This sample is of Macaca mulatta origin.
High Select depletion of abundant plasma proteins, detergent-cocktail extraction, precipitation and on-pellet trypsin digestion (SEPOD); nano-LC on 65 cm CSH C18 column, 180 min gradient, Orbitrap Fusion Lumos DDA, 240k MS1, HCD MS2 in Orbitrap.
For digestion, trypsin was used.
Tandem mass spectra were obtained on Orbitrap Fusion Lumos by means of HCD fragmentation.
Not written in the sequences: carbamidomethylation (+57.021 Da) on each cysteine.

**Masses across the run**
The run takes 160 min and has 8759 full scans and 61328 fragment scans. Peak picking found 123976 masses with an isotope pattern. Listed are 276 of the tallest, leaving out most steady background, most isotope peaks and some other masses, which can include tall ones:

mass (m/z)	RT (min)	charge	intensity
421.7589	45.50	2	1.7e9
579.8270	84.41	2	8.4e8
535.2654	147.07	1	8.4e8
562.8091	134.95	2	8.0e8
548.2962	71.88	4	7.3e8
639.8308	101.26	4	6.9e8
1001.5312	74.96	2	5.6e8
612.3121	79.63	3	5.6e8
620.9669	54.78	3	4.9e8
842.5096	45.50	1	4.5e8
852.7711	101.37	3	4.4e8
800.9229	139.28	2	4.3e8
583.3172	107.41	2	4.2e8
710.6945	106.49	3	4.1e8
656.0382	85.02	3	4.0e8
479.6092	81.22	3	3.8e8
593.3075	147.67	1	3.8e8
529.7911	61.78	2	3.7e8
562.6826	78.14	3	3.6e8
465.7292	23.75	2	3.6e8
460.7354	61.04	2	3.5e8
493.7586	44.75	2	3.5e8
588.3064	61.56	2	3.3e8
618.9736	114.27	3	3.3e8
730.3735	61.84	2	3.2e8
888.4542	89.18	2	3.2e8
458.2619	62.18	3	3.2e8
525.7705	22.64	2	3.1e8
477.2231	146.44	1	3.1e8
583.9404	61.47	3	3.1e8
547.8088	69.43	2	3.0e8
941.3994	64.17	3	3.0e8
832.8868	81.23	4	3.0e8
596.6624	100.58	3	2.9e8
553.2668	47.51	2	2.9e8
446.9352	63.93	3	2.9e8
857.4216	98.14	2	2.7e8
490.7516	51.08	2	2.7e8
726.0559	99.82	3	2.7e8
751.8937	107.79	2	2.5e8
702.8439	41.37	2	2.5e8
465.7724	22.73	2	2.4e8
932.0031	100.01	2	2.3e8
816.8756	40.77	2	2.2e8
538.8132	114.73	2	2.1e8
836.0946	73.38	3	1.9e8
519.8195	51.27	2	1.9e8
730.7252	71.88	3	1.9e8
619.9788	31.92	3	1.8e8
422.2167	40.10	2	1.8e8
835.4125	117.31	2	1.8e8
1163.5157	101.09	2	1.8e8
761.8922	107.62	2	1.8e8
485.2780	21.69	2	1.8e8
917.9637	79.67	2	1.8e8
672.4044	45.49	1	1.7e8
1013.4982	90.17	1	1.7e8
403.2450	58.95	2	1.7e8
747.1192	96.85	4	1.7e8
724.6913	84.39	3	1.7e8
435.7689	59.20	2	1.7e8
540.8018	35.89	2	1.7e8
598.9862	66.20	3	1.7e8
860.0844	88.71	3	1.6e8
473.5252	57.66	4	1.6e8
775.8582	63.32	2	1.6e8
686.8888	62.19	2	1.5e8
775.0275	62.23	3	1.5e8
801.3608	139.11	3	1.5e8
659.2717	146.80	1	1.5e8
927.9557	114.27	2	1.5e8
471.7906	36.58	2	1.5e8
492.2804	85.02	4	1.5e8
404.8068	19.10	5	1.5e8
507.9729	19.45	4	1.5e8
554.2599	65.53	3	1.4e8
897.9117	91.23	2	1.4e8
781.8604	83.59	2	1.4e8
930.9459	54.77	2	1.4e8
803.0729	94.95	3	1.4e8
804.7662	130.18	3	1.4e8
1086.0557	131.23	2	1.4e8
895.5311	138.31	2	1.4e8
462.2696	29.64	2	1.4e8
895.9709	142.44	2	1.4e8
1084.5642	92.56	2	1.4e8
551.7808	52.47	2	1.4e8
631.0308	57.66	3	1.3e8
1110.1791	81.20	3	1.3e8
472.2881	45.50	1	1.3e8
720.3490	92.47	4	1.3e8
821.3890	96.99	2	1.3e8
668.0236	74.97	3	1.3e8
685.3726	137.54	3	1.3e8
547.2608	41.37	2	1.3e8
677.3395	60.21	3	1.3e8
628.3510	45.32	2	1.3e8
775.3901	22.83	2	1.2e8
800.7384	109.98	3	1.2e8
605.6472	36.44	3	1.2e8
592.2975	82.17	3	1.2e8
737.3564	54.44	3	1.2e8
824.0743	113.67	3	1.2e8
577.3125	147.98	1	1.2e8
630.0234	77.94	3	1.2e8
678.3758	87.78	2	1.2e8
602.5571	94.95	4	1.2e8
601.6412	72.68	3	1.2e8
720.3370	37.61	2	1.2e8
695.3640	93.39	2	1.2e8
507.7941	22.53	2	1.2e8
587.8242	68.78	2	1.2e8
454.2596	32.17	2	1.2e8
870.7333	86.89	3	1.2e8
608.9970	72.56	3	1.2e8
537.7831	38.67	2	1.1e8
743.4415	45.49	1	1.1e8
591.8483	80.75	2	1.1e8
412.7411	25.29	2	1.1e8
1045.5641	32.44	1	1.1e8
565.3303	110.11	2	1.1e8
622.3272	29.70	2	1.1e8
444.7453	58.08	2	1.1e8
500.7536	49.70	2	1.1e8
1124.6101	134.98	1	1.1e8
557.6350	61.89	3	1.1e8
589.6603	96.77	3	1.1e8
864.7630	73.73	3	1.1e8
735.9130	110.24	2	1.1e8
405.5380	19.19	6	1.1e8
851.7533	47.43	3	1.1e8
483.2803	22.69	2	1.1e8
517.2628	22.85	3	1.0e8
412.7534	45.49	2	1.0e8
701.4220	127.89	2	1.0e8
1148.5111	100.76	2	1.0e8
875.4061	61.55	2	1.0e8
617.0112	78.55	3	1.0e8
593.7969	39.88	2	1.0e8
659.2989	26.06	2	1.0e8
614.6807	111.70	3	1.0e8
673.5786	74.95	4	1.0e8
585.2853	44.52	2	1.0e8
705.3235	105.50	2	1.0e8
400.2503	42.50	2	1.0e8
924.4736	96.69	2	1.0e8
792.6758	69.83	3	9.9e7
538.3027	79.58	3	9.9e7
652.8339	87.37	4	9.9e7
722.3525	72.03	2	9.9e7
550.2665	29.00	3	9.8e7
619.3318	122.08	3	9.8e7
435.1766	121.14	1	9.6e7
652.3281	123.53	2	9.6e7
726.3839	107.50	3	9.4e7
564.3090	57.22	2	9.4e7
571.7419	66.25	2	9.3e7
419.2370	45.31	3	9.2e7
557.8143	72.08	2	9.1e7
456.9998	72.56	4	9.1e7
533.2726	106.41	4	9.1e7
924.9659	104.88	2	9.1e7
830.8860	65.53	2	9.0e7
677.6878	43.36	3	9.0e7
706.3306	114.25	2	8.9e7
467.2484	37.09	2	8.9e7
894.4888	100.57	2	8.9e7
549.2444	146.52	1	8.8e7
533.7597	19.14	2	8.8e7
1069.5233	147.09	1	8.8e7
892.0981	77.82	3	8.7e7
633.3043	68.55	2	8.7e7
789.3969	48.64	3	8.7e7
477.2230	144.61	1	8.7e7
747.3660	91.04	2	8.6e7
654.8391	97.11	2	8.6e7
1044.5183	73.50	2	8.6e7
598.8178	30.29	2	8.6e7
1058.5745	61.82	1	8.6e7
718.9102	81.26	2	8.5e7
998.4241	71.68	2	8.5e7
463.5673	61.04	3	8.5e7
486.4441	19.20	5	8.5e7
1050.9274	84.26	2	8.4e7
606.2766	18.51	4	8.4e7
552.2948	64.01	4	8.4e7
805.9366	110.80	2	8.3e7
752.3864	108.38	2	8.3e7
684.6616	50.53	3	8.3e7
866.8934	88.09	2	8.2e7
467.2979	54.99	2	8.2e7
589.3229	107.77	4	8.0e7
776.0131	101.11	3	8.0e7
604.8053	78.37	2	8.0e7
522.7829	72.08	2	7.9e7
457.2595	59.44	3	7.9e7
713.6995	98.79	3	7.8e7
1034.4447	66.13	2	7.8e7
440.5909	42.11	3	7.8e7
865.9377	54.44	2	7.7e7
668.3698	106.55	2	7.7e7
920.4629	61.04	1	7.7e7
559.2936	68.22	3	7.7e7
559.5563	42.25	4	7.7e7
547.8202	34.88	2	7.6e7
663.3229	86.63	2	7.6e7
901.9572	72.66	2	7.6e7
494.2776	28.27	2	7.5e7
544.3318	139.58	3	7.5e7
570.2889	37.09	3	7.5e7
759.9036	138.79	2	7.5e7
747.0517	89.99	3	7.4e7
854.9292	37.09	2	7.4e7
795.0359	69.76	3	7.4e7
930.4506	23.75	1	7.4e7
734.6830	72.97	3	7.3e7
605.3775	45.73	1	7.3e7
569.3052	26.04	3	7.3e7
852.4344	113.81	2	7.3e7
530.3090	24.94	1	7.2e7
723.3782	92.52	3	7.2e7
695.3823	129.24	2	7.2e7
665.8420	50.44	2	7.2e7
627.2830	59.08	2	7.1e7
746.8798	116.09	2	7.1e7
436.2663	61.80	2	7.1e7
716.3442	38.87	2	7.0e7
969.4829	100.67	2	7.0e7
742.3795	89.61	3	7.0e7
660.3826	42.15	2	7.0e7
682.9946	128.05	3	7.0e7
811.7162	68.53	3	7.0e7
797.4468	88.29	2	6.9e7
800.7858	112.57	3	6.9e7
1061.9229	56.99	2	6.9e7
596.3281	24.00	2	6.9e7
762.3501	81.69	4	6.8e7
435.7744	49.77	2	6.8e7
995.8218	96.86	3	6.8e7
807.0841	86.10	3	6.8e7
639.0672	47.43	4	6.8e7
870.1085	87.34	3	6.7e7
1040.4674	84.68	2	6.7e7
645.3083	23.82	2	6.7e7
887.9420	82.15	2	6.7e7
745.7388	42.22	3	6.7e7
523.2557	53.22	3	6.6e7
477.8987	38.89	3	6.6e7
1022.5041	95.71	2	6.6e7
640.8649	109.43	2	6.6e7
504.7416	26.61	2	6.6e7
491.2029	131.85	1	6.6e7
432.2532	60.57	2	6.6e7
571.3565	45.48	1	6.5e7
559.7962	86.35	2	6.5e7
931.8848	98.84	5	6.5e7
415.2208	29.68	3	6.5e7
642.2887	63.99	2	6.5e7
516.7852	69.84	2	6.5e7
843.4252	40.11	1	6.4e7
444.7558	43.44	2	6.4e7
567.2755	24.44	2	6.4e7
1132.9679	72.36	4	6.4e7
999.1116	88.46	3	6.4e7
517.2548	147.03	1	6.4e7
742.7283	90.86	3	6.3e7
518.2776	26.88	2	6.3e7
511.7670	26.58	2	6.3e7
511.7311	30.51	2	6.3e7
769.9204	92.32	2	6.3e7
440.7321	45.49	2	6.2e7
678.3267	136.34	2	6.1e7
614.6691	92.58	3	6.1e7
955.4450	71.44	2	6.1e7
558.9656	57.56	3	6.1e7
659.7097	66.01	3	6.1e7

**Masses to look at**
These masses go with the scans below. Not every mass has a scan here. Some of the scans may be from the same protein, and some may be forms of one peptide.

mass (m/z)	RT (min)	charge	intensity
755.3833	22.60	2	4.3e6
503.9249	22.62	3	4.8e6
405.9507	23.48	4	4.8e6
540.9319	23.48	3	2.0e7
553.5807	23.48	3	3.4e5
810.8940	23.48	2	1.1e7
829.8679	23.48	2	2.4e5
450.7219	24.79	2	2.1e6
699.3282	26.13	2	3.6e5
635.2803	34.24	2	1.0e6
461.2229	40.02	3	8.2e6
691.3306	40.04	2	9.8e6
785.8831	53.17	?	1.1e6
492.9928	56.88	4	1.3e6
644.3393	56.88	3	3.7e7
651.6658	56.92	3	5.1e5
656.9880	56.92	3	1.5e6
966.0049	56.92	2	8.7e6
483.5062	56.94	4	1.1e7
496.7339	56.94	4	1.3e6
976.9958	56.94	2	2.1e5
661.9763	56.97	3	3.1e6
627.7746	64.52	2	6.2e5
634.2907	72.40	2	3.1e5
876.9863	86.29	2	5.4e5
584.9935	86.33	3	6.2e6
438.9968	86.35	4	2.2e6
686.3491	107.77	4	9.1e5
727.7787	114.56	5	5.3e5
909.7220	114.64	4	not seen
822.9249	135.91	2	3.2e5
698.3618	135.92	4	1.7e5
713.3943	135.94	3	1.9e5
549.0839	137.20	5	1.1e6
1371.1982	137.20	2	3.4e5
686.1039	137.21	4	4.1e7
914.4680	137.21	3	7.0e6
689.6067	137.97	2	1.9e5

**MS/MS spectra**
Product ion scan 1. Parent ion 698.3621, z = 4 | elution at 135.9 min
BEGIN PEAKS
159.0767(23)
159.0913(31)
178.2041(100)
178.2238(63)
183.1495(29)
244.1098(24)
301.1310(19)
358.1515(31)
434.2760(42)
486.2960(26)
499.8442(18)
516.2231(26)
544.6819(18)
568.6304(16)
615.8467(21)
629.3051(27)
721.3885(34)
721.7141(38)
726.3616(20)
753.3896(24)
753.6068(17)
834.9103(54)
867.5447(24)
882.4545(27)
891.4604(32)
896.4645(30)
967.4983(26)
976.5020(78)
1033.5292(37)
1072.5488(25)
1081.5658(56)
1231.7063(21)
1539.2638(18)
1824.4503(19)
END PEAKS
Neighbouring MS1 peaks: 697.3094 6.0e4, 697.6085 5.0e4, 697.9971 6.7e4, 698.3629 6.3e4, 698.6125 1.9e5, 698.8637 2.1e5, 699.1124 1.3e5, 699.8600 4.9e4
Proposed sequence: SAGWNIPIGLLYCDLPEPRKPLEK with an aluminium ion in place of three protons (+23.958 Da) (unlocalised)
Certainty: 40%
Protein: Serotransferrin (TF, A0A5K1UJL3), if the peptide is right
Identified fragments: 486.2960 y(4) | 867.5447 y(7) | 434.2760 y(7)^2+ | 615.8467 y(10)^2+ | 834.9103 y(13)^2+ | 891.4604 y(14)^2+ | 976.5020 y(16)^2+ | 1081.5658 y(18)^2+ | 721.3885 y(18)^3+ | 159.0767 b(2) | 516.2231 b(5) | 629.3051 b(6) | 726.3616 b(7) | 896.4645 b(9) | 882.4545 y(14)-H2O^2+ | 967.4983 y(16)-H2O^2+ | 1072.5488 y(18)-H2O^2+ | 244.1098 int GW | 301.1310 int WN | 358.1515 int GWN | 159.0913 imm(W)

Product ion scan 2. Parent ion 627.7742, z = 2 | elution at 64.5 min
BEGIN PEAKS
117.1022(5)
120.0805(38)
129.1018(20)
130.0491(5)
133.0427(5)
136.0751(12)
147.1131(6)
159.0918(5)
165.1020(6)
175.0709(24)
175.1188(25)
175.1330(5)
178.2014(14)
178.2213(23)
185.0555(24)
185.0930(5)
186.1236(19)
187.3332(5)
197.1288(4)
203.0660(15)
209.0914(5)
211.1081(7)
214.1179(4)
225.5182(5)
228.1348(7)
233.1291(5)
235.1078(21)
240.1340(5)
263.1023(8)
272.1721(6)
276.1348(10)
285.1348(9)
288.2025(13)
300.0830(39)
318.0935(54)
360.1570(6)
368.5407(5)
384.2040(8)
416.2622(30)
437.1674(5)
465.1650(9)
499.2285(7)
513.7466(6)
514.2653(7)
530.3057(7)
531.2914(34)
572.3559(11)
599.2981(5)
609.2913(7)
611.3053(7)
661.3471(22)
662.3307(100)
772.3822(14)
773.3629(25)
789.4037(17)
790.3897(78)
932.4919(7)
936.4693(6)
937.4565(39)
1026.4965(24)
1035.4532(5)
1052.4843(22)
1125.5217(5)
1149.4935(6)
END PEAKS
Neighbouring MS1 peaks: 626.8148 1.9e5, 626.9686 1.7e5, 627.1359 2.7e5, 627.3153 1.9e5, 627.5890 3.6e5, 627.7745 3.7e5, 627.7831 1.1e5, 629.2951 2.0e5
Proposed sequence: DSDFQMN(deam)QLR
Certainty: 98%
Protein: Serotransferrin (TF, A0A5K1UJL3)
Identified fragments: 175.1188 y(1) | 288.2025 y(2) | 416.2622 y(3) | 531.2914 y(4) | 662.3307 y(5) | 790.3897 y(6) | 937.4565 y(7) | 1052.4843 y(8) | 203.0660 b(2) | 318.0935 b(3) | 465.1650 b(4) | 514.2653 y(4)-NH3 | 773.3629 y(6)-NH3 | 1035.4532 y(8)-NH3 | 185.0555 b(2)-H2O | 300.0830 b(3)-H2O | 175.0709 a(2) | 437.1674 a(4) | 235.1078 int DF-CO | 263.1023 int DF | 276.1348 int FQ | 120.0805 imm(F)

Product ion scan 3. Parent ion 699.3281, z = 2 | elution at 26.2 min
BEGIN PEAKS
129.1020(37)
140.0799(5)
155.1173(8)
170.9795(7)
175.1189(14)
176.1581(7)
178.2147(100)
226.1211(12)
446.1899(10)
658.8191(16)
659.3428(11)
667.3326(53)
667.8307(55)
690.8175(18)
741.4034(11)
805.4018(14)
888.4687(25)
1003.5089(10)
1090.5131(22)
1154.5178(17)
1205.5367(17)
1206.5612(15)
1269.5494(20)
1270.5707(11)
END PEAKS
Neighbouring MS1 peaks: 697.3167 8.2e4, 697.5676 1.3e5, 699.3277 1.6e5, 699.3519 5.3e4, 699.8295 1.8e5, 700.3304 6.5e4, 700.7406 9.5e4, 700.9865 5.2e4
Proposed sequence: KDSDFQM(ox)NQLR
Certainty: 99%
Protein: Serotransferrin (TF, A0A5K1UJL3)
Identified fragments: 175.1189 y(1) | 805.4018 y(6) | 1154.5178 y(9) | 1269.5494 y(10) | 446.1899 b(4) | 741.4034 y(6)-CH4SO | 888.4687 y(7)-CH4SO | 226.1211 b(2)-H2O | 1205.5367 b(10)-H2O | 667.3326 prec-CH4SO^2+ | 690.8175 prec-NH3^2+ | 667.8307 prec-CH4SO^2+ iso1

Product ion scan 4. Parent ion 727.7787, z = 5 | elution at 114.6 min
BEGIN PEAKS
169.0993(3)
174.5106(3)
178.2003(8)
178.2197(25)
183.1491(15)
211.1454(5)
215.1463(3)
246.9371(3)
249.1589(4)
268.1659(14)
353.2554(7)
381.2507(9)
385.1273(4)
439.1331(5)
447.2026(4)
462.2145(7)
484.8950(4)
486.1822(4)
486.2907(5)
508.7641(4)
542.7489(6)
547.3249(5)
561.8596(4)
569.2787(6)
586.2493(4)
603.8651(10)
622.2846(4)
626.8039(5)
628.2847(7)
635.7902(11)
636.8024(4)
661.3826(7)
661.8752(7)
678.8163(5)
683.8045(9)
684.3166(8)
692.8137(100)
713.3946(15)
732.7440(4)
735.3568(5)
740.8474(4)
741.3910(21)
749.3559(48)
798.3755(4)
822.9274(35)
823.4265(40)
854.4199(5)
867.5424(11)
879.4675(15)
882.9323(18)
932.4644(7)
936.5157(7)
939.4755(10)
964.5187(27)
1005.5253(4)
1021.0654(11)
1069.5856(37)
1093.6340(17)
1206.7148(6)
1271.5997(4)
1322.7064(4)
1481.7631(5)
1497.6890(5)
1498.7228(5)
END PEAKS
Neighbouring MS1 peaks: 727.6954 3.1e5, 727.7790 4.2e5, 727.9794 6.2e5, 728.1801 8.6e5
Proposed sequence: SCHTGLGRSAGWNIPIGLLYCDLPEPRKPLEK
Certainty: 99%
Protein: Serotransferrin (TF, A0A5K1UJL3)
Identified fragments: 486.2907 y(4) | 867.5424 y(7) | 1093.6340 y(9) | 547.3249 y(9)^2+ | 1206.7148 y(10) | 603.8651 y(10)^2+ | 661.3826 y(11)^2+ | 1481.7631 y(12) | 741.3910 y(12)^2+ | 822.9274 y(13)^2+ | 879.4675 y(14)^2+ | 964.5187 y(16)^2+ | 1021.0654 y(17)^2+ | 1069.5856 y(18)^2+ | 713.3946 y(18)^3+ | 385.1273 b(3) | 486.1822 b(4) | 542.7489 b(11)^2+ | 635.7902 b(12)^2+ | 692.8137 b(13)^2+ | 462.2145 b(13)^3+ | 1497.6890 b(14) | 749.3559 b(14)^2+ | 854.4199 b(16)^2+ | 882.9323 b(17)^2+ | 939.4755 b(18)^2+ | 1271.5997 b(23)^2+ | 683.8045 b(13)-H2O^2+ | 740.8474 b(14)-NH3^2+ | 183.1491 int IP-CO | 211.1454 int IP | 268.1659 int PIG | 381.2507 int IPIG | 823.4265 y(13)^2+ iso1

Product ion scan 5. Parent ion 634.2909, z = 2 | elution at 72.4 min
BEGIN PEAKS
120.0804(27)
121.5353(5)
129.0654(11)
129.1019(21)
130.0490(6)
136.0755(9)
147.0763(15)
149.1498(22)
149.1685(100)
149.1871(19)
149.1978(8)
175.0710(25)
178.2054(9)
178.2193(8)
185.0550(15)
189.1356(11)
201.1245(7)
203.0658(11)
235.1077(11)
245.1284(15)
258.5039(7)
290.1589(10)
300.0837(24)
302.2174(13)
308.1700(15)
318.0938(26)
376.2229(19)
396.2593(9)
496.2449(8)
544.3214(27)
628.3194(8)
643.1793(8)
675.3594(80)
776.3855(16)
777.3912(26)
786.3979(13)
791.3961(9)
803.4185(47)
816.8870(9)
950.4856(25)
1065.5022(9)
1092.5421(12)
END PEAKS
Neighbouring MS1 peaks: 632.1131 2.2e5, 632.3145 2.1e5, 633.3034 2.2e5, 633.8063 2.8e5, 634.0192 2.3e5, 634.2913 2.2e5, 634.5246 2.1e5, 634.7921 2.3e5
Relative to scan 2, the neutral mass is about 13.03 Da heavier. Recurring here: that scan's b(2) and b(3). Shifted by that mass: that scan's y(4) to 544.3214, y(5) to 675.3594, y(6) to 803.4185, y(7) to 950.4856, y(8) to 1065.5022.
Proposed sequence: DSDFQMNQLR(me)
Certainty: 90%
Protein: Serotransferrin (TF, A0A5K1UJL3)
Identified fragments: 189.1356 y(1) | 302.2174 y(2) | 544.3214 y(4) | 675.3594 y(5) | 803.4185 y(6) | 950.4856 y(7) | 1065.5022 y(8) | 203.0658 b(2) | 318.0938 b(3) | 786.3979 y(6)-NH3 | 185.0550 b(2)-H2O | 300.0837 b(3)-H2O | 175.0710 a(2) | 120.0804 imm(F)

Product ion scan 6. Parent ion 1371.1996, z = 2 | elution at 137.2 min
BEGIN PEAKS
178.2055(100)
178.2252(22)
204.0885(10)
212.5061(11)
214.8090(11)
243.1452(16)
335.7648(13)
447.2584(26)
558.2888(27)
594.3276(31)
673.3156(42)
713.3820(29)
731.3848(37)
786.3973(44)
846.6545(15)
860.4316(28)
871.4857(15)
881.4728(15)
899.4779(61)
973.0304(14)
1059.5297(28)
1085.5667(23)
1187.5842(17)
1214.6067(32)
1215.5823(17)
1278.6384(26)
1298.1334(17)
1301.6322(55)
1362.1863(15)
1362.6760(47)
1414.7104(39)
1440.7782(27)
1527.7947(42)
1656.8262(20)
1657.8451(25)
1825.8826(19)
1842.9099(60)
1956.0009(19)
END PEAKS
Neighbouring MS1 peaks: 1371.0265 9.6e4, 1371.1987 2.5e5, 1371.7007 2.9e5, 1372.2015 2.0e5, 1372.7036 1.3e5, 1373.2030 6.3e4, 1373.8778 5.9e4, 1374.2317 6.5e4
Proposed sequence: SVGGKEDLIWELLNQAQEHFGKDK
Certainty: 99%
Protein: Serotransferrin (TF, A0A5K1UJL3)
Identified fragments: 447.2584 y(4) | 594.3276 y(5) | 731.3848 y(6) | 860.4316 y(7) | 1059.5297 y(9) | 1187.5842 y(10) | 1301.6322 y(11) | 1414.7104 y(12) | 1527.7947 y(13) | 1656.8262 y(14) | 1842.9099 y(15) | 1956.0009 y(16) | 558.2888 b(6) | 673.3156 b(7) | 786.3973 b(8) | 899.4779 b(9) | 1085.5667 b(10) | 1214.6067 b(11) | 1440.7782 b(13) | 1298.1334 b(23)^2+ | 713.3820 y(6)-H2O | 1825.8826 y(15)-NH3 | 881.4728 b(9)-H2O | 871.4857 a(9) | 1362.1863 prec-H2O^2+ | 1362.6760 prec-NH3^2+ | 243.1452 int GGK

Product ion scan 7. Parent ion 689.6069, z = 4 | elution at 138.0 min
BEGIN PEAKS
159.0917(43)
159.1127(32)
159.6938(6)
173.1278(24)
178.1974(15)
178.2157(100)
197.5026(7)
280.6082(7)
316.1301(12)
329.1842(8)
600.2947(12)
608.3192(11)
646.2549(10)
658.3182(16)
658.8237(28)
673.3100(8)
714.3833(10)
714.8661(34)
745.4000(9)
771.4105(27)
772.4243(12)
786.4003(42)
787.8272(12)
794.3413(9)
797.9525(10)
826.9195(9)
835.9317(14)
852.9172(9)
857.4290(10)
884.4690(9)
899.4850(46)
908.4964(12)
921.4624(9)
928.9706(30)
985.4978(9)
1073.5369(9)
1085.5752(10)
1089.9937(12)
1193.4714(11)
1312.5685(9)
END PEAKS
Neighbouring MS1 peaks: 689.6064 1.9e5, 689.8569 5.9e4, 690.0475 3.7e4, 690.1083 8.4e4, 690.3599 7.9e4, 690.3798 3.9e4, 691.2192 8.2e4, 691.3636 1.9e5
Proposed sequence: SVGGKEDLIWELLNQAQEHFGKD(me)K
Certainty: 20%
Runners-up: SVGGKEDLIWELLNQAQEHFGK(me)DK [15%]
Protein: Serotransferrin (TF, A0A5K1UJL3), if the peptide is right
Identified fragments for the first candidate: 745.4000 y(6) | 1073.5369 y(9) | 658.3182 y(11)^2+ | 714.8661 y(12)^2+ | 771.4105 y(13)^2+ | 835.9317 y(14)^2+ | 928.9706 y(15)^2+ | 985.4978 y(16)^2+ | 673.3100 b(7) | 786.4003 b(8) | 899.4850 b(9) | 1085.5752 b(10) | 857.4290 y(7)-NH3 | 826.9195 y(14)-H2O^2+ | 159.1127 a(2) | 316.1301 int WE | 159.0917 imm(W)

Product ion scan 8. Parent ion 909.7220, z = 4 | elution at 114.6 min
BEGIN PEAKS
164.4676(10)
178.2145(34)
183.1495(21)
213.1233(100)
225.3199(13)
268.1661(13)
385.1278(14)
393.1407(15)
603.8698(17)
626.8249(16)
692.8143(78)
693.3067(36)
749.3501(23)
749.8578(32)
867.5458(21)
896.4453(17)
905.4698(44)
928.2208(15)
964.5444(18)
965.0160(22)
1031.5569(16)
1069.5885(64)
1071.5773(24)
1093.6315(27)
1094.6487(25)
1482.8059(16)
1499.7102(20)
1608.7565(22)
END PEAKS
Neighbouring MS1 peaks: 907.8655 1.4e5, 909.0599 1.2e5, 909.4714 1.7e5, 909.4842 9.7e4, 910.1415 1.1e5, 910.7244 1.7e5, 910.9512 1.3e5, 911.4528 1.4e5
Proposed sequence: SCHTGLGRSAGWNIPIGLLYCDLPEPRKPLEK isolated at M+1
Certainty: 60%
Protein: Serotransferrin (TF, A0A5K1UJL3), if the peptide is right
Identified fragments: 867.5458 y(7) | 1093.6315 y(9) | 603.8698 y(10)^2+ | 1069.5885 y(18)^2+ | 1031.5569 y(27)^3+ | 385.1278 b(3) | 692.8143 b(13)^2+ | 749.3501 b(14)^2+ | 268.1661 int PIG | 749.8578 b(14)^2+ iso1

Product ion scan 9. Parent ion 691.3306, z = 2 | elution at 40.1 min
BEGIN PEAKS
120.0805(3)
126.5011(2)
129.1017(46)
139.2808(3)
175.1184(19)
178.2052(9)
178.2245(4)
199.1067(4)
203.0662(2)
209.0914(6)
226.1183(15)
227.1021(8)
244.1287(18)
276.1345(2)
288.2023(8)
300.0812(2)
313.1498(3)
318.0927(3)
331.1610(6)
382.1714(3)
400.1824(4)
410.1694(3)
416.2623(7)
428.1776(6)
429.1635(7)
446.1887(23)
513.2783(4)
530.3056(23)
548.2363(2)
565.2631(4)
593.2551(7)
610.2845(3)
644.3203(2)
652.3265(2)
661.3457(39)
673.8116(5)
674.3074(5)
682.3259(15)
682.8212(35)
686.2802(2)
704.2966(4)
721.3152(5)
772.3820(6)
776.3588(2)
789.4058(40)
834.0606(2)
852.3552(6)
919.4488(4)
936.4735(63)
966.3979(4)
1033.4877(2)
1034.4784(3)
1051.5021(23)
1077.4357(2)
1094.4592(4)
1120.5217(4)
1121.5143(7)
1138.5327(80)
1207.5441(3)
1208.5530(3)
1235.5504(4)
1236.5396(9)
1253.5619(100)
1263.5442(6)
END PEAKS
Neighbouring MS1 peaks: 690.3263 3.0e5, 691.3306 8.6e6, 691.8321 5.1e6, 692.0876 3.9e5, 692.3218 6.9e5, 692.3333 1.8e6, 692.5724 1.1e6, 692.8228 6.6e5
Compared with scan 3, this peptide measures about 15.99 Da lighter. The peaks in common include scan 3's b(4) and y(1). Moved by the same mass: scan 3's y(6) to 789.4058, y(9) to 1138.5327, y(10) to 1253.5619.
Proposed sequence: KDSDFQMNQLR
Certainty: 99%
Protein: Serotransferrin (TF, A0A5K1UJL3)
Identified fragments: 175.1184 y(1) | 288.2023 y(2) | 416.2623 y(3) | 530.3056 y(4) | 661.3457 y(5) | 789.4058 y(6) | 936.4735 y(7) | 1051.5021 y(8) | 1138.5327 y(9) | 1253.5619 y(10) | 244.1287 b(2) | 331.1610 b(3) | 446.1887 b(4) | 593.2551 b(5) | 721.3152 b(6) | 852.3552 b(7) | 966.3979 b(8) | 1094.4592 b(9) | 1207.5441 b(10) | 513.2783 y(4)-NH3 | 644.3203 y(5)-NH3 | 772.3820 y(6)-NH3 | 919.4488 y(7)-NH3 | 1033.4877 y(8)-H2O | 1034.4784 y(8)-NH3 | 1120.5217 y(9)-H2O | 1121.5143 y(9)-NH3 | 1235.5504 y(10)-H2O | 1236.5396 y(10)-NH3 | 226.1183 b(2)-H2O | 227.1021 b(2)-NH3 | 313.1498 b(3)-H2O | 428.1776 b(4)-H2O | 429.1635 b(4)-NH3 | 704.2966 b(6)-NH3 | 1077.4357 b(9)-NH3 | 565.2631 a(5) | 682.3259 prec-H2O^2+ | 682.8212 prec-NH3^2+ | 203.0662 int DS | 276.1345 int FQ | 300.0812 int DSD-H2O | 318.0927 int DSD | 120.0805 imm(F) | 1208.5530 b(10) iso1

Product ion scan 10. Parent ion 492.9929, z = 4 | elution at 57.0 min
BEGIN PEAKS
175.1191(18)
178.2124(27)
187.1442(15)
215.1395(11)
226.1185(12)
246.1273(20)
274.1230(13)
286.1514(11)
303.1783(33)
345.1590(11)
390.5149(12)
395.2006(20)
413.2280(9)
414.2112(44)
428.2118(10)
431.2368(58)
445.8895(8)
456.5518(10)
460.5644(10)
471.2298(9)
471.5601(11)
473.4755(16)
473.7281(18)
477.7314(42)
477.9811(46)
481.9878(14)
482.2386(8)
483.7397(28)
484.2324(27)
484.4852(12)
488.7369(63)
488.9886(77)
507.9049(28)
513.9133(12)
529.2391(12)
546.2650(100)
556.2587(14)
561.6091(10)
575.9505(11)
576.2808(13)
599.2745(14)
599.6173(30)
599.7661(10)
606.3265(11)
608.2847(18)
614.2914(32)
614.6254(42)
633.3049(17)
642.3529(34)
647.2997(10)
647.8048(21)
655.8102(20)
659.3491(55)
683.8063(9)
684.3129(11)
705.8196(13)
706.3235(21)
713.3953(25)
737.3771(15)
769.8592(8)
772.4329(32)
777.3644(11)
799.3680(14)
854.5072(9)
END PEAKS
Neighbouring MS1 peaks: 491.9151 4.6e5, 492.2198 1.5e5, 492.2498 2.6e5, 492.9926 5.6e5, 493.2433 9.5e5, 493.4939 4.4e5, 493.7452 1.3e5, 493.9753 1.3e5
Proposed sequence: KDKADCVQTLLLDQQR + a calcium ion in place of two protons (+37.947 Da) (site open)
Certainty: 90%
Protein: a variant or close relative of Serotransferrin (TF, A0A5K1UJL3)
Identified fragments: 175.1191 y(1) | 303.1783 y(2) | 431.2368 y(3) | 546.2650 y(4) | 659.3491 y(5) | 772.4329 y(6) | 799.3680 y(13)^2+ | 575.9505 y(14)^3+ | 614.2914 y(15)^3+ | 655.8102 b(11)^2+ | 769.8592 b(13)^2+ | 286.1514 y(2)-NH3 | 413.2280 y(3)-H2O | 414.2112 y(3)-NH3 | 529.2391 y(4)-NH3 | 226.1185 b(2)-H2O | 647.2997 b(11)-NH3^2+ | 488.7369 prec-NH3^4+ | 488.9886 prec-NH3^4+ iso1 | 576.2808 y(14)^3+ iso1 | 614.6254 y(15)^3+ iso1

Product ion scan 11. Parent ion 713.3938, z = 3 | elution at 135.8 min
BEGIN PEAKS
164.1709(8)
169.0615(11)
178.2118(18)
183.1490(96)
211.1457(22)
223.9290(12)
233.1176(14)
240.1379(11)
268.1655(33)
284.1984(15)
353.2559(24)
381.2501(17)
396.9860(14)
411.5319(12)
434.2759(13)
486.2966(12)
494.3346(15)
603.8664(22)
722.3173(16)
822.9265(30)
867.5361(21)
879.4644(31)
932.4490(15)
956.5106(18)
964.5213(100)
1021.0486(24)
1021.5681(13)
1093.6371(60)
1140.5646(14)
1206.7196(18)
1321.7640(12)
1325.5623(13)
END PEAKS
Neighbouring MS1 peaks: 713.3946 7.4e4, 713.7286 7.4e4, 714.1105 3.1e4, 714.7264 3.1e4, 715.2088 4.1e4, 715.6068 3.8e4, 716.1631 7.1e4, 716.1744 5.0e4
Compared with scan 4, the neutral mass is about 1496.70 Da lighter. Shared peaks include that scan's y(7), y(9), y(10), y(10)^2+, y(13)^2+, y(14)^2+, y(16)^2+ and y(17)^2+.
Proposed sequence: PIGLLYCDLPEPRKPLEK
Certainty: 99%
Protein: Serotransferrin (TF, A0A5K1UJL3)
Identified fragments: 486.2966 y(4) | 867.5361 y(7) | 434.2759 y(7)^2+ | 1093.6371 y(9) | 1206.7196 y(10) | 603.8664 y(10)^2+ | 1321.7640 y(11) | 822.9265 y(13)^2+ | 879.4644 y(14)^2+ | 964.5213 y(16)^2+ | 1021.0486 y(17)^2+ | 211.1457 b(2) | 268.1655 b(3) | 381.2501 b(4) | 494.3346 b(5) | 932.4490 b(8) | 183.1490 a(2) | 353.2559 a(4) | 284.1984 int IGL

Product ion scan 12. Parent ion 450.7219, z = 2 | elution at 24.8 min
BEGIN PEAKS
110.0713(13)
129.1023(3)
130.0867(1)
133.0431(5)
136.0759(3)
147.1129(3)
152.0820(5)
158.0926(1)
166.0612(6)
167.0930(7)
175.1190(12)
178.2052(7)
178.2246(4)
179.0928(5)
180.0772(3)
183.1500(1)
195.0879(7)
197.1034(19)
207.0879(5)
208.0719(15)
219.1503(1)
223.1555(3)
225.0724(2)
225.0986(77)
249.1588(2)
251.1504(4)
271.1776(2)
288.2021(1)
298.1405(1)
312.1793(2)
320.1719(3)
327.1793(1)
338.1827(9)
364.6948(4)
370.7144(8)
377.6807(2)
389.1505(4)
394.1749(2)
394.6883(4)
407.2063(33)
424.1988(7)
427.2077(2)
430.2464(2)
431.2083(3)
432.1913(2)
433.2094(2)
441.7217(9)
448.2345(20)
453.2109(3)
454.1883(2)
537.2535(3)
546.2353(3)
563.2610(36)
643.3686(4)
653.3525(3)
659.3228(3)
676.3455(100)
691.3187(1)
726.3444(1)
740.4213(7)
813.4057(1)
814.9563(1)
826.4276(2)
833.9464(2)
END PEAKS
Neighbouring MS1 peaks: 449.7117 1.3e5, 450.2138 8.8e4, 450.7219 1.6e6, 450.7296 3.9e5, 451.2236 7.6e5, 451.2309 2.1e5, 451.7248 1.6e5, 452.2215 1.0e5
Proposed sequence: SHLDCIR
Certainty: 99%
Protein: Serotransferrin (TF, A0A5K1UJL3)
Identified fragments: 175.1190 y(1) | 288.2021 y(2) | 448.2345 y(3) | 563.2610 y(4) | 676.3455 y(5) | 813.4057 y(6) | 407.2063 y(6)^2+ | 225.0986 b(2) | 338.1827 b(3) | 453.2109 b(4) | 158.0926 y(1)-NH3 | 271.1776 y(2)-NH3 | 431.2083 y(3)-NH3 | 546.2353 y(4)-NH3 | 659.3228 y(5)-NH3 | 207.0879 b(2)-H2O | 320.1719 b(3)-H2O | 197.1034 a(2) | 441.7217 prec-H2O^2+ | 223.1555 int HL-CO | 251.1504 int HL | 389.1505 int LDC | 110.0713 imm(H) | 133.0431 imm(C(cam))

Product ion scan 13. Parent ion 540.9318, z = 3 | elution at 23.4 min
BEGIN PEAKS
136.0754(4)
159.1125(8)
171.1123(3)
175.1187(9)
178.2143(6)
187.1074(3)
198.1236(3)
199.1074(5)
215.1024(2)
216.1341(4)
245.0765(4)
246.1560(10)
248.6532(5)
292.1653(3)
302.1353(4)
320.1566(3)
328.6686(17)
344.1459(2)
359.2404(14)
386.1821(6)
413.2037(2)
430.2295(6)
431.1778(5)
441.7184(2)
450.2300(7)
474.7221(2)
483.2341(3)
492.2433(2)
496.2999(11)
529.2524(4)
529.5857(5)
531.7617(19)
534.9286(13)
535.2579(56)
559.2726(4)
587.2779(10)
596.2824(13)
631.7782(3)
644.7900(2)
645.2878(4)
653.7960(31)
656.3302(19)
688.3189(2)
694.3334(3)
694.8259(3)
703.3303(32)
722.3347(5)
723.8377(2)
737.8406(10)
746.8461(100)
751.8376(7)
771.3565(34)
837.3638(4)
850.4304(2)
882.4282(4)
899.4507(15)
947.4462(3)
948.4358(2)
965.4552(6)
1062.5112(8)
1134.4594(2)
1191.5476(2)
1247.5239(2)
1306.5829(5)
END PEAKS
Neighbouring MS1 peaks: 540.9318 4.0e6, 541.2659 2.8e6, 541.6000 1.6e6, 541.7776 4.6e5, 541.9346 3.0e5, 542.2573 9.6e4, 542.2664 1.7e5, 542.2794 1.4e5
Proposed sequence: KSVDEYKDCHLAR
Certainty: 99%
Protein: Serotransferrin (TF, A0A5K1UJL3)
Identified fragments: 175.1187 y(1) | 246.1560 y(2) | 359.2404 y(3) | 496.2999 y(4) | 248.6532 y(4)^2+ | 656.3302 y(5) | 328.6686 y(5)^2+ | 771.3565 y(6) | 386.1821 y(6)^2+ | 899.4507 y(7) | 450.2300 y(7)^2+ | 1062.5112 y(8) | 531.7617 y(8)^2+ | 1191.5476 y(9) | 596.2824 y(9)^2+ | 1306.5829 y(10) | 653.7960 y(10)^2+ | 703.3303 y(11)^2+ | 746.8461 y(12)^2+ | 216.1341 b(2) | 430.2295 b(4) | 559.2726 b(5) | 722.3347 b(6) | 850.4304 b(7) | 965.4552 b(8) | 483.2341 b(8)^2+ | 631.7782 b(10)^2+ | 688.3189 b(11)^2+ | 723.8377 b(12)^2+ | 320.1566 y(5)-NH3^2+ | 882.4282 y(7)-NH3 | 441.7184 y(7)-NH3^2+ | 587.2779 y(9)-H2O^2+ | 644.7900 y(10)-H2O^2+ | 645.2878 y(10)-NH3^2+ | 737.8406 y(12)-H2O^2+ | 198.1236 b(2)-H2O | 199.1074 b(2)-NH3 | 413.2037 b(4)-NH3 | 947.4462 b(8)-H2O | 948.4358 b(8)-NH3 | 474.7221 b(8)-NH3^2+ | 534.9286 prec-H2O^3+ | 535.2579 prec-NH3^3+ | 159.1125 int SV-CO | 187.1074 int SV | 215.1024 int VD | 245.0765 int DE | 292.1653 int YK | 302.1353 int SVD | 344.1459 int VDE | 431.1778 int SVDE | 136.0754 imm(Y)

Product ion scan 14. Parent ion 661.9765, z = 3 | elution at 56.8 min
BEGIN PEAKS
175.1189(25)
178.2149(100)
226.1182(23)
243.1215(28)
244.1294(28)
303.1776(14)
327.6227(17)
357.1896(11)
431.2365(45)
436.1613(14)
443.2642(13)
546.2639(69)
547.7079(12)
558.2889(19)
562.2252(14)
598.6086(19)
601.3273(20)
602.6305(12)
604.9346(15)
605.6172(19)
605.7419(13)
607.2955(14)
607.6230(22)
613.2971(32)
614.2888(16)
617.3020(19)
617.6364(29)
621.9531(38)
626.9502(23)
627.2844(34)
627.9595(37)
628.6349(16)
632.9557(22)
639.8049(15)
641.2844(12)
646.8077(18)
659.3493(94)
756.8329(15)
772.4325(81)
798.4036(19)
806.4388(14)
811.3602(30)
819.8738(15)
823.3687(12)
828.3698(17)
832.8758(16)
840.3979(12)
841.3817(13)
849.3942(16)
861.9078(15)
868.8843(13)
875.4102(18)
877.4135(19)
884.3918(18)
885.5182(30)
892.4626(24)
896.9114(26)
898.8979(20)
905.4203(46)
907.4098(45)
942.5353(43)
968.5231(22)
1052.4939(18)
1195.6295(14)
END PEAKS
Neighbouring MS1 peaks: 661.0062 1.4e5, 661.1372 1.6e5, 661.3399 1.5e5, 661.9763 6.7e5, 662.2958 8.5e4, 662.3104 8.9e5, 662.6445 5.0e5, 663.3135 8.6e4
Compared with scan 10, the neutral mass is about 14.97 Da heavier. Recurring here: scan 10's y(1), y(2), y(3), y(4), y(5) and y(6).
Proposed sequence: KDKADCVQTLLLDQQR + an iron(III) ion in place of three protons (+52.911 Da) (site open)
Certainty: 90%
Protein: a variant or close relative of Serotransferrin (TF, A0A5K1UJL3)
Identified fragments: 175.1189 y(1) | 303.1776 y(2) | 431.2365 y(3) | 546.2639 y(4) | 659.3493 y(5) | 772.4325 y(6) | 885.5182 y(7) | 244.1294 b(2) | 443.2642 b(4) | 841.3817 b(14)^2+ | 226.1182 b(2)-H2O

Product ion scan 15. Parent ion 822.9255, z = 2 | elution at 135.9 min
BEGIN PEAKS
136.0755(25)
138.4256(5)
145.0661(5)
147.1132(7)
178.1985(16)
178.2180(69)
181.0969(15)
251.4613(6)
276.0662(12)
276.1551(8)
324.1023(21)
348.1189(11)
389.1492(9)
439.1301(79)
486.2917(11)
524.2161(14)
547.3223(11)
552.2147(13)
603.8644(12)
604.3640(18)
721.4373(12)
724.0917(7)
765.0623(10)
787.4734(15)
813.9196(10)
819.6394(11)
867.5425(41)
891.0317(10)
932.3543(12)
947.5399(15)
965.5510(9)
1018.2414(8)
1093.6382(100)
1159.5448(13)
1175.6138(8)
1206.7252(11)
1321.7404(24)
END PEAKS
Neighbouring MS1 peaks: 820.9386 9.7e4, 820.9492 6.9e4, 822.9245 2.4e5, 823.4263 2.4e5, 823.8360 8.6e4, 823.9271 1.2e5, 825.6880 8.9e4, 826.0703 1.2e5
Compared with scan 11, the neutral mass is about 493.32 Da lighter. The peaks in common include that scan's y(4), y(7), y(9), y(10), y(10)^2+ and y(11). Moved by the same mass: that scan's b(8) to 439.1301 (b(3) here).
Proposed sequence: YCDLPEPRKPLEK
Certainty: 99%
Protein: Serotransferrin (TF, A0A5K1UJL3)
Identified fragments: 147.1132 y(1) | 276.1551 y(2) | 486.2917 y(4) | 867.5425 y(7) | 1093.6382 y(9) | 547.3223 y(9)^2+ | 1206.7252 y(10) | 603.8644 y(10)^2+ | 1321.7404 y(11) | 324.1023 b(2) | 439.1301 b(3) | 552.2147 b(4) | 1159.5448 b(9) | 524.2161 a(4) | 813.9196 prec-H2O^2+ | 276.0662 int CD | 389.1492 int CDL | 721.4373 int PRKPLE | 136.0755 imm(Y) | 604.3640 y(10)^2+ iso1

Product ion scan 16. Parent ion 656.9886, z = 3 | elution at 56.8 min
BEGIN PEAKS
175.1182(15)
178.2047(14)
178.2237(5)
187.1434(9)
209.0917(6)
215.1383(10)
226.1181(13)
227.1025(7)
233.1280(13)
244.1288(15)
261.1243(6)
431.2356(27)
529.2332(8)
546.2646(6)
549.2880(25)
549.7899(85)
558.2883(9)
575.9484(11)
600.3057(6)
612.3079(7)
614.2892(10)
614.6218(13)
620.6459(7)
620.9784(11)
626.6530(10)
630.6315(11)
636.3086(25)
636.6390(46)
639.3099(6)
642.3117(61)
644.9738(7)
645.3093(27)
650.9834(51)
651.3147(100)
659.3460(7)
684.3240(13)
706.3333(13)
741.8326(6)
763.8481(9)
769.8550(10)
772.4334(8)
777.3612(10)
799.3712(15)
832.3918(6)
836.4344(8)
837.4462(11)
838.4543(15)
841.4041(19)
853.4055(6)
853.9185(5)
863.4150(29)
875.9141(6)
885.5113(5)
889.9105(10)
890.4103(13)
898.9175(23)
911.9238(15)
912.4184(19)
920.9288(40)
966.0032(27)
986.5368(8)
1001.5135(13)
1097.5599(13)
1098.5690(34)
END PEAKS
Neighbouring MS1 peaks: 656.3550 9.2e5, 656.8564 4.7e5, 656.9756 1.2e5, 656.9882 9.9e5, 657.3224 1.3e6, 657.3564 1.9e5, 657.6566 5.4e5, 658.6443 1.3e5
Same neutral mass and time as scan 10, whose b(13)^2+, y(3), y(4), y(5), y(6), y(13)^2+, y(14)^3+ and y(15)^3+ recur. So this is probably the same peptide, although on its own this scan gives no match.
Proposed sequence: unidentified

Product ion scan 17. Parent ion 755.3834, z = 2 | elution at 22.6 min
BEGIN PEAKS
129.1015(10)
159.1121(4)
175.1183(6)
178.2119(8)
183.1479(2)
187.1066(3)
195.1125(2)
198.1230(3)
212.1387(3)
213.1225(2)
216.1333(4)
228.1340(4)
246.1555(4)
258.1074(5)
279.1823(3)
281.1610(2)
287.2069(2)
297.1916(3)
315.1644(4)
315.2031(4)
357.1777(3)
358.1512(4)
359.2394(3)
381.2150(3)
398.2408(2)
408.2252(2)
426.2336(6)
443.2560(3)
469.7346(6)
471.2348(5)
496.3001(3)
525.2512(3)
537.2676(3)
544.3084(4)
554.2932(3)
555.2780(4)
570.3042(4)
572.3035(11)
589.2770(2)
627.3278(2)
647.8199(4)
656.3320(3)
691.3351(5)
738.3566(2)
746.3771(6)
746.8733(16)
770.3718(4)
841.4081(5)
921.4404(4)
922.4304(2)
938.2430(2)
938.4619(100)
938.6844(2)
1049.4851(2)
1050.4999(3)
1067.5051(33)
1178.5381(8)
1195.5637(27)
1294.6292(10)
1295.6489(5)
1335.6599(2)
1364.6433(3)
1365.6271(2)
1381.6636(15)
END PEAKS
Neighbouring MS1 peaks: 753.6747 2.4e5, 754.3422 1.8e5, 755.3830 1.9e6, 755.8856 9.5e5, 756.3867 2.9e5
Proposed sequence: KSVQEPANCHLAR
Certainty: 99%
Protein: a variant or close relative of Serotransferrin (TF, A0A5K1UJL3)
Identified fragments: 175.1183 y(1) | 246.1555 y(2) | 359.2394 y(3) | 496.3001 y(4) | 656.3320 y(5) | 770.3718 y(6) | 841.4081 y(7) | 938.4619 y(8) | 469.7346 y(8)^2+ | 1067.5051 y(9) | 1195.5637 y(10) | 1294.6292 y(11) | 647.8199 y(11)^2+ | 1381.6636 y(12) | 691.3351 y(12)^2+ | 216.1333 b(2) | 315.2031 b(3) | 443.2560 b(4) | 572.3035 b(5) | 921.4404 y(8)-NH3 | 1049.4851 y(9)-H2O | 525.2512 y(9)-H2O^2+ | 1178.5381 y(10)-NH3 | 589.2770 y(10)-H2O^2+ | 1364.6433 y(12)-NH3 | 198.1230 b(2)-H2O | 297.1916 b(3)-H2O | 426.2336 b(4)-NH3 | 554.2932 b(5)-H2O | 555.2780 b(5)-NH3 | 287.2069 a(3) | 544.3084 a(5) | 746.3771 prec-H2O^2+ | 746.8733 prec-NH3^2+ | 159.1121 int SV-CO | 187.1066 int SV | 228.1340 int VQ | 258.1074 int QE | 315.1644 int SVQ | 357.1777 int VQE

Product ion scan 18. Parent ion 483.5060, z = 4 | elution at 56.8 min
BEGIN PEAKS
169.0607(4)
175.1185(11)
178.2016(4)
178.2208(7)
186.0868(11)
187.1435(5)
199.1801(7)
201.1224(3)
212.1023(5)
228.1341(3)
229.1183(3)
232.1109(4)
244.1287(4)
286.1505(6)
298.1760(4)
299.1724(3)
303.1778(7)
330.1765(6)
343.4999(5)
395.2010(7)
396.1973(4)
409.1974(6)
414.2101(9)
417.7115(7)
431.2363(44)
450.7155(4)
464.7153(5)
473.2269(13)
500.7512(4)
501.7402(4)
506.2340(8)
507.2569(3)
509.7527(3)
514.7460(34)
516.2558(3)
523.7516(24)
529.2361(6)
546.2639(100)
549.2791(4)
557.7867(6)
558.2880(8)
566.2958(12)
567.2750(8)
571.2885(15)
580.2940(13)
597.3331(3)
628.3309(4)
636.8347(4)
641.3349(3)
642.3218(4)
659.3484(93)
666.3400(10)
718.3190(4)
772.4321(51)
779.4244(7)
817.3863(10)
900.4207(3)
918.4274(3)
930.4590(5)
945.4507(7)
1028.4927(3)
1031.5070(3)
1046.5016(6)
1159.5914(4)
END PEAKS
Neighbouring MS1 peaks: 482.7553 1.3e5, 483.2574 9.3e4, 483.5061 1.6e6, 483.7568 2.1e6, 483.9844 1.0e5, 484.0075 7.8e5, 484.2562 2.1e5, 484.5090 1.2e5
Against scan 10, the neutral mass is about 37.95 Da lighter. The peaks in common include scan 10's y(1), y(2), y(3), y(4), y(5) and y(6). Moved by the same mass, divided by the ion's charge: scan 10's b(11)^2+ to 636.8347.
Proposed sequence: KDKADCVQTLLLDQQR
Certainty: 99%
Protein: a variant or close relative of Serotransferrin (TF, A0A5K1UJL3)
Identified fragments: 175.1185 y(1) | 303.1778 y(2) | 431.2363 y(3) | 546.2639 y(4) | 659.3484 y(5) | 330.1765 y(5)^2+ | 772.4321 y(6) | 244.1287 b(2) | 558.2880 b(5) | 718.3190 b(6) | 817.3863 b(7) | 409.1974 b(7)^2+ | 945.4507 b(8) | 473.2269 b(8)^2+ | 1046.5016 b(9) | 523.7516 b(9)^2+ | 580.2940 b(10)^2+ | 636.8347 b(11)^2+ | 286.1505 y(2)-NH3 | 414.2101 y(3)-NH3 | 529.2361 y(4)-NH3 | 641.3349 y(5)-H2O | 642.3218 y(5)-NH3 | 464.7153 b(8)-NH3^2+ | 1028.4927 b(9)-H2O | 514.7460 b(9)-H2O^2+ | 571.2885 b(10)-H2O^2+ | 201.1224 int LD-CO | 228.1341 int VQ | 229.1183 int LD

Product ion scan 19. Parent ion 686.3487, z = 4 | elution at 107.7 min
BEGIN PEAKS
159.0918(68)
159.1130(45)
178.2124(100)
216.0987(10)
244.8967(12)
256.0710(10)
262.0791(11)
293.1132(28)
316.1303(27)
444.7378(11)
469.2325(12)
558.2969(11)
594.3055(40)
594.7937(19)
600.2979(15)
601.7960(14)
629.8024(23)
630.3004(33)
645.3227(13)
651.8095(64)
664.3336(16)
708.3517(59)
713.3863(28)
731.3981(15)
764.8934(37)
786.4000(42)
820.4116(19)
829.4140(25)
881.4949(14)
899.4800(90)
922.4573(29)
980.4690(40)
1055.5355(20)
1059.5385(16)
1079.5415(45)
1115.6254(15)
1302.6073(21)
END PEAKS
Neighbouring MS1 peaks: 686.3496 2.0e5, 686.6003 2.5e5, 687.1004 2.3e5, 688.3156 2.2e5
Relative to scan 6, the neutral mass is about 0.98 Da heavier. The peaks in common include that scan's b(6), b(8), b(9) and y(9). Moved by the same mass: that scan's y(11) to 1302.6073.
Proposed sequence: SVGGKEDLIWELLN(deam)QAQEHFGKDK
Certainty: 70%
Runners-up: SVGGKEDLIWELLNQ(deam)AQEHFGKDK [15%]
Protein: Serotransferrin (TF, A0A5K1UJL3)
Identified fragments for the first candidate: 1059.5385 y(9) | 594.3055 y(10)^2+ | 1302.6073 y(11) | 651.8095 y(11)^2+ | 708.3517 y(12)^2+ | 764.8934 y(13)^2+ | 829.4140 y(14)^2+ | 922.4573 y(15)^2+ | 558.2969 b(6) | 786.4000 b(8) | 899.4800 b(9) | 713.3863 y(6)-H2O | 820.4116 y(14)-H2O^2+ | 159.1130 a(2) | 316.1303 int WE | 159.0918 imm(W)

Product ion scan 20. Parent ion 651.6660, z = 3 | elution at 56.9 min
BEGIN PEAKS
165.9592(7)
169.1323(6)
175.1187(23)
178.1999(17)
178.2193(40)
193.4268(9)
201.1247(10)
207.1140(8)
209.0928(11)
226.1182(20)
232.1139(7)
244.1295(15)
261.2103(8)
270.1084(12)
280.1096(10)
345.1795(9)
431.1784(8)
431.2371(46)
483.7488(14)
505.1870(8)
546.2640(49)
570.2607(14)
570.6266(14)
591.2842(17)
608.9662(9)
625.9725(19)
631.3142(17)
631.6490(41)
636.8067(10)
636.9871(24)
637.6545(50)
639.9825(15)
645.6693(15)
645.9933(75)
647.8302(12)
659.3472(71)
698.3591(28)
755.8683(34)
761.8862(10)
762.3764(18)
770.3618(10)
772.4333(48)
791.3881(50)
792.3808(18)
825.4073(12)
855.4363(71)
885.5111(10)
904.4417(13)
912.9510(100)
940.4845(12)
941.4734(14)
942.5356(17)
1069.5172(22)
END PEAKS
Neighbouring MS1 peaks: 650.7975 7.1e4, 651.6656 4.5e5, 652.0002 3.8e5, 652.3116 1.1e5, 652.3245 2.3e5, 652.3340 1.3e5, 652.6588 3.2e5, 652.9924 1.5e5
Relative to scan 18, the neutral mass is about 21.98 Da heavier. The peaks in common include that scan's b(2), y(1), y(3), y(4), y(5) and y(6). Moved by the same mass, divided by the ion's charge: scan 18's b(10)^2+ to 591.2842, b(11)^2+ to 647.8302.
Proposed sequence: KDKADCVQTLLLDQQR with a sodium ion in place of a proton (+21.982 Da) (unlocalised)
Certainty: 90%
Protein: a variant or close relative of Serotransferrin (TF, A0A5K1UJL3)
Identified fragments: 175.1187 y(1) | 431.2371 y(3) | 546.2640 y(4) | 659.3472 y(5) | 772.4333 y(6) | 885.5111 y(7) | 755.8683 y(12)^2+ | 791.3881 y(13)^2+ | 855.4363 y(14)^2+ | 570.6266 y(14)^3+ | 912.9510 y(15)^2+ | 608.9662 y(15)^3+ | 244.1295 b(2) | 591.2842 b(10)^2+ | 647.8302 b(11)^2+ | 761.8862 b(13)^2+ | 904.4417 y(15)-NH3^2+ | 226.1182 b(2)-H2O | 645.6693 prec-H2O^3+ | 645.9933 prec-NH3^3+

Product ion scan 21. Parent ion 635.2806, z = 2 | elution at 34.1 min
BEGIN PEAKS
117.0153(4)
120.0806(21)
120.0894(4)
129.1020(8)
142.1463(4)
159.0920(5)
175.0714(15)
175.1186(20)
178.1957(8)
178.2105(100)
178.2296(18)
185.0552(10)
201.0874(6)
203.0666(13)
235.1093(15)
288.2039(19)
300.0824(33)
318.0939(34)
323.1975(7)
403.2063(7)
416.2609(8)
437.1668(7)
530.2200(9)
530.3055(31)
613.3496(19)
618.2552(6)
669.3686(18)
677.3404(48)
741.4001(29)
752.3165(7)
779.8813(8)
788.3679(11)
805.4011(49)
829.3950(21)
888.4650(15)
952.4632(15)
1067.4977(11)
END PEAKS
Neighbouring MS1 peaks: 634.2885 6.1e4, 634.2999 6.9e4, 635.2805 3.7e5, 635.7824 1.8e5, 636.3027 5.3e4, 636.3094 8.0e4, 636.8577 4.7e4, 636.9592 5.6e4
Compared with scan 3, this peptide measures about 128.09 Da lighter. The peaks in common include scan 3's y(1) and y(6). Moved by the same mass: scan 3's b(4) to 318.0939 (b(3) here).
Proposed sequence: DSDFQM(ox)NQLR
Certainty: 99%
Protein: Serotransferrin (TF, A0A5K1UJL3)
Identified fragments: 175.1186 y(1) | 288.2039 y(2) | 416.2609 y(3) | 530.3055 y(4) | 677.3404 y(5) | 805.4011 y(6) | 403.2063 y(6)^2+ | 952.4632 y(7) | 1067.4977 y(8) | 203.0666 b(2) | 318.0939 b(3) | 741.4001 y(6)-CH4SO | 788.3679 y(6)-NH3 | 888.4650 y(7)-CH4SO | 185.0552 b(2)-H2O | 300.0824 b(3)-H2O | 175.0714 a(2) | 120.0806 imm(F)

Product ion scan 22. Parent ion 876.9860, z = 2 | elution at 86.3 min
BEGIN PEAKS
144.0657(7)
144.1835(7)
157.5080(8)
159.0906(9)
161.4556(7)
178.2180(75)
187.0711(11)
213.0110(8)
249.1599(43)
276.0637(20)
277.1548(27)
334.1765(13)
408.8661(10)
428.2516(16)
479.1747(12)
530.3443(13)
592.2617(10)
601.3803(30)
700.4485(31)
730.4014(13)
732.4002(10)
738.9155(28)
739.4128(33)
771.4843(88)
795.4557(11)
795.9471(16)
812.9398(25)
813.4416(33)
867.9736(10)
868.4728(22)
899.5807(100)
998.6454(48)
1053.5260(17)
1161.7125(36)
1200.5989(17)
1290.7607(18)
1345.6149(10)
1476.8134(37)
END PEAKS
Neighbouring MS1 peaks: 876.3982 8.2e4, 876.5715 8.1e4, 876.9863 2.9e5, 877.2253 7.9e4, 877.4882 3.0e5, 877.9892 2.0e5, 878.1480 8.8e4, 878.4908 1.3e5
Proposed sequence: YLGEEYVKAVANLRK
Certainty: 99%
Protein: a variant or close relative of Serotransferrin (TF, A0A5K1UJL3)
Identified fragments: 530.3443 y(4) | 601.3803 y(5) | 700.4485 y(6) | 771.4843 y(7) | 899.5807 y(8) | 998.6454 y(9) | 1161.7125 y(10) | 1290.7607 y(11) | 1476.8134 y(13) | 738.9155 y(13)^2+ | 795.4557 y(14)^2+ | 277.1548 b(2) | 334.1765 b(3) | 592.2617 b(5) | 1053.5260 b(9) | 730.4014 y(13)-NH3^2+ | 249.1599 a(2) | 868.4728 prec-NH3^2+ | 187.0711 int GE | 479.1747 int GEEY | 739.4128 y(13)^2+ iso1

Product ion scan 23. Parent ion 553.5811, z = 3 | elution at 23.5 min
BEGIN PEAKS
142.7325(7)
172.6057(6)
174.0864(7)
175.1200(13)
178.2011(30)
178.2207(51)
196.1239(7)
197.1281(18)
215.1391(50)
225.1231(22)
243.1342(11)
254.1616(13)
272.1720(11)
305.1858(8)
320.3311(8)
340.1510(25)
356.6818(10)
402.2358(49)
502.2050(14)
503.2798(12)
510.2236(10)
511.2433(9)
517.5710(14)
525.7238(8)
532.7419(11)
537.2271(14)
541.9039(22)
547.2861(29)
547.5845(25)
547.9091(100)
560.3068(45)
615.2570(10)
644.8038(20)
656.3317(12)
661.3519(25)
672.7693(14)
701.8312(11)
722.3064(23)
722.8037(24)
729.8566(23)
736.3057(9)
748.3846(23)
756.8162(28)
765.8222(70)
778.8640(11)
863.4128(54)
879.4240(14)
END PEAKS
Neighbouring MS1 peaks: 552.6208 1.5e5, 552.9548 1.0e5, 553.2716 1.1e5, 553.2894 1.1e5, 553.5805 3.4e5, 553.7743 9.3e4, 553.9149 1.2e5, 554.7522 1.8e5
Against scan 13, the neutral mass is about 37.95 Da heavier. The peaks in common include scan 13's y(1) and y(5). Shifted by that mass, divided by the ion's charge: scan 13's b(8)^2+ to 502.2050, y(9)^2+ to 615.2570, y(10)^2+ to 672.7693, y(11)^2+ to 722.3064, y(12)^2+ to 765.8222.
Proposed sequence: KSVDEYKDCHLAR + a calcium ion in place of two protons (+37.947 Da) (site open)
Certainty: 90%
Protein: Serotransferrin (TF, A0A5K1UJL3)
Identified fragments: 175.1200 y(1) | 656.3317 y(5) | 615.2570 y(9)^2+ | 672.7693 y(10)^2+ | 722.3064 y(11)^2+ | 765.8222 y(12)^2+ | 502.2050 b(8)^2+ | 756.8162 y(12)-H2O^2+ | 547.9091 prec-NH3^3+ | 722.8037 y(11)^2+ iso1

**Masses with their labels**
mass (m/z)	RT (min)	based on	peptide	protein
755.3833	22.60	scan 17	KSVQEPANCHLAR	a variant or close relative of Serotransferrin (A0A5K1UJL3)
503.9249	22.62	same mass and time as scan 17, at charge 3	KSVQEPANCHLAR	a variant or close relative of Serotransferrin (A0A5K1UJL3)
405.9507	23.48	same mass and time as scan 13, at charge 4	KSVDEYKDCHLAR	Serotransferrin (A0A5K1UJL3)
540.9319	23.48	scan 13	KSVDEYKDCHLAR	Serotransferrin (A0A5K1UJL3)
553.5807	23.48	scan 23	KSVDEYKDCHLAR, carrying a calcium ion in place of two protons (+37.947 Da) at an undetermined site	Serotransferrin (A0A5K1UJL3)
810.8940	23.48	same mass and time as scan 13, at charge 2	KSVDEYKDCHLAR	Serotransferrin (A0A5K1UJL3)
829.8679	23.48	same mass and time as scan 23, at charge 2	KSVDEYKDCHLAR with a calcium ion in place of two protons (+37.947 Da) (unlocalised)	Serotransferrin (A0A5K1UJL3)
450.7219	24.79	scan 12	SHLDCIR	Serotransferrin (A0A5K1UJL3)
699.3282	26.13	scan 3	KDSDFQM(ox)NQLR	Serotransferrin (A0A5K1UJL3)
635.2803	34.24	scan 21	DSDFQM(ox)NQLR	Serotransferrin (A0A5K1UJL3)
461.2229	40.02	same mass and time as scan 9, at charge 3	KDSDFQMNQLR	Serotransferrin (A0A5K1UJL3)
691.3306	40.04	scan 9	KDSDFQMNQLR	Serotransferrin (A0A5K1UJL3)
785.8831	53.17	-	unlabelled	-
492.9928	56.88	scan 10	KDKADCVQTLLLDQQR + a calcium ion in place of two protons (+37.947 Da) (site open)	a variant or close relative of Serotransferrin (A0A5K1UJL3)
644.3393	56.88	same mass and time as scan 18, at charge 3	KDKADCVQTLLLDQQR	a variant or close relative of Serotransferrin (A0A5K1UJL3)
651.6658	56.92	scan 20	KDKADCVQTLLLDQQR, carrying a sodium ion in place of a proton (+21.982 Da) at an undetermined site	a variant or close relative of Serotransferrin (A0A5K1UJL3)
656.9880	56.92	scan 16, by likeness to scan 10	KDKADCVQTLLLDQQR with a calcium ion in place of two protons (+37.947 Da) (unlocalised)	a variant or close relative of Serotransferrin (A0A5K1UJL3)
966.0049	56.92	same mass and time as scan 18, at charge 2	KDKADCVQTLLLDQQR	a variant or close relative of Serotransferrin (A0A5K1UJL3)
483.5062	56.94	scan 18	KDKADCVQTLLLDQQR	a variant or close relative of Serotransferrin (A0A5K1UJL3)
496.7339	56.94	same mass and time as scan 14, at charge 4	KDKADCVQTLLLDQQR, carrying an iron(III) ion in place of three protons (+52.911 Da) at an undetermined site	a variant or close relative of Serotransferrin (A0A5K1UJL3)
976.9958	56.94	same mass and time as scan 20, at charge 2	KDKADCVQTLLLDQQR plus a sodium ion in place of a proton (+21.982 Da), site not determined	a variant or close relative of Serotransferrin (A0A5K1UJL3)
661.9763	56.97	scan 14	KDKADCVQTLLLDQQR, carrying an iron(III) ion in place of three protons (+52.911 Da) at an undetermined site	a variant or close relative of Serotransferrin (A0A5K1UJL3)
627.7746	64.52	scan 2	DSDFQMN(deam)QLR	Serotransferrin (A0A5K1UJL3)
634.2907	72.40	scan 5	DSDFQMNQLR(me)	Serotransferrin (A0A5K1UJL3)
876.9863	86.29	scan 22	YLGEEYVKAVANLRK	a variant or close relative of Serotransferrin (A0A5K1UJL3)
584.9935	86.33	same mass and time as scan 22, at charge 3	YLGEEYVKAVANLRK	a variant or close relative of Serotransferrin (A0A5K1UJL3)
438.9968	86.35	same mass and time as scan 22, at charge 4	YLGEEYVKAVANLRK	a variant or close relative of Serotransferrin (A0A5K1UJL3)
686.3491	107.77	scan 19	SVGGKEDLIWELLN(deam)QAQEHFGKDK (site uncertain)	Serotransferrin (A0A5K1UJL3)
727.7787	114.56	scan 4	SCHTGLGRSAGWNIPIGLLYCDLPEPRKPLEK	Serotransferrin (A0A5K1UJL3)
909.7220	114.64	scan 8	SCHTGLGRSAGWNIPIGLLYCDLPEPRKPLEK isolated at M+1 (uncertain)	Serotransferrin (A0A5K1UJL3), if the peptide is right
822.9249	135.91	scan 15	YCDLPEPRKPLEK	Serotransferrin (A0A5K1UJL3)
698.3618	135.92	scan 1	SAGWNIPIGLLYCDLPEPRKPLEK and an aluminium ion in place of three protons (+23.958 Da), position not fixed by the fragments (only a guess)	Serotransferrin (A0A5K1UJL3), if the peptide is right
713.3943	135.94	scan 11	PIGLLYCDLPEPRKPLEK	Serotransferrin (A0A5K1UJL3)
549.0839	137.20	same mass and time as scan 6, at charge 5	SVGGKEDLIWELLNQAQEHFGKDK	Serotransferrin (A0A5K1UJL3)
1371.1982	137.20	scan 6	SVGGKEDLIWELLNQAQEHFGKDK	Serotransferrin (A0A5K1UJL3)
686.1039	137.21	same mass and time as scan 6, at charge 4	SVGGKEDLIWELLNQAQEHFGKDK	Serotransferrin (A0A5K1UJL3)
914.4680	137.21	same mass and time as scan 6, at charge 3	SVGGKEDLIWELLNQAQEHFGKDK	Serotransferrin (A0A5K1UJL3)
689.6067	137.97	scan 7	SVGGKEDLIWELLNQAQEHFGKD(me)K (only a guess)	Serotransferrin (A0A5K1UJL3), if the peptide is right

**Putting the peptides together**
- Scans 2, 3, 4, 5, 6, 9, 10, 11, 12, 13, 14, 15, 17, 18, 19, 20, 21, 22 and 23: 11 peptides of Serotransferrin (TF, A0A5K1UJL3) or of its close relatives. Scans 1, 7 and 8 may belong here too.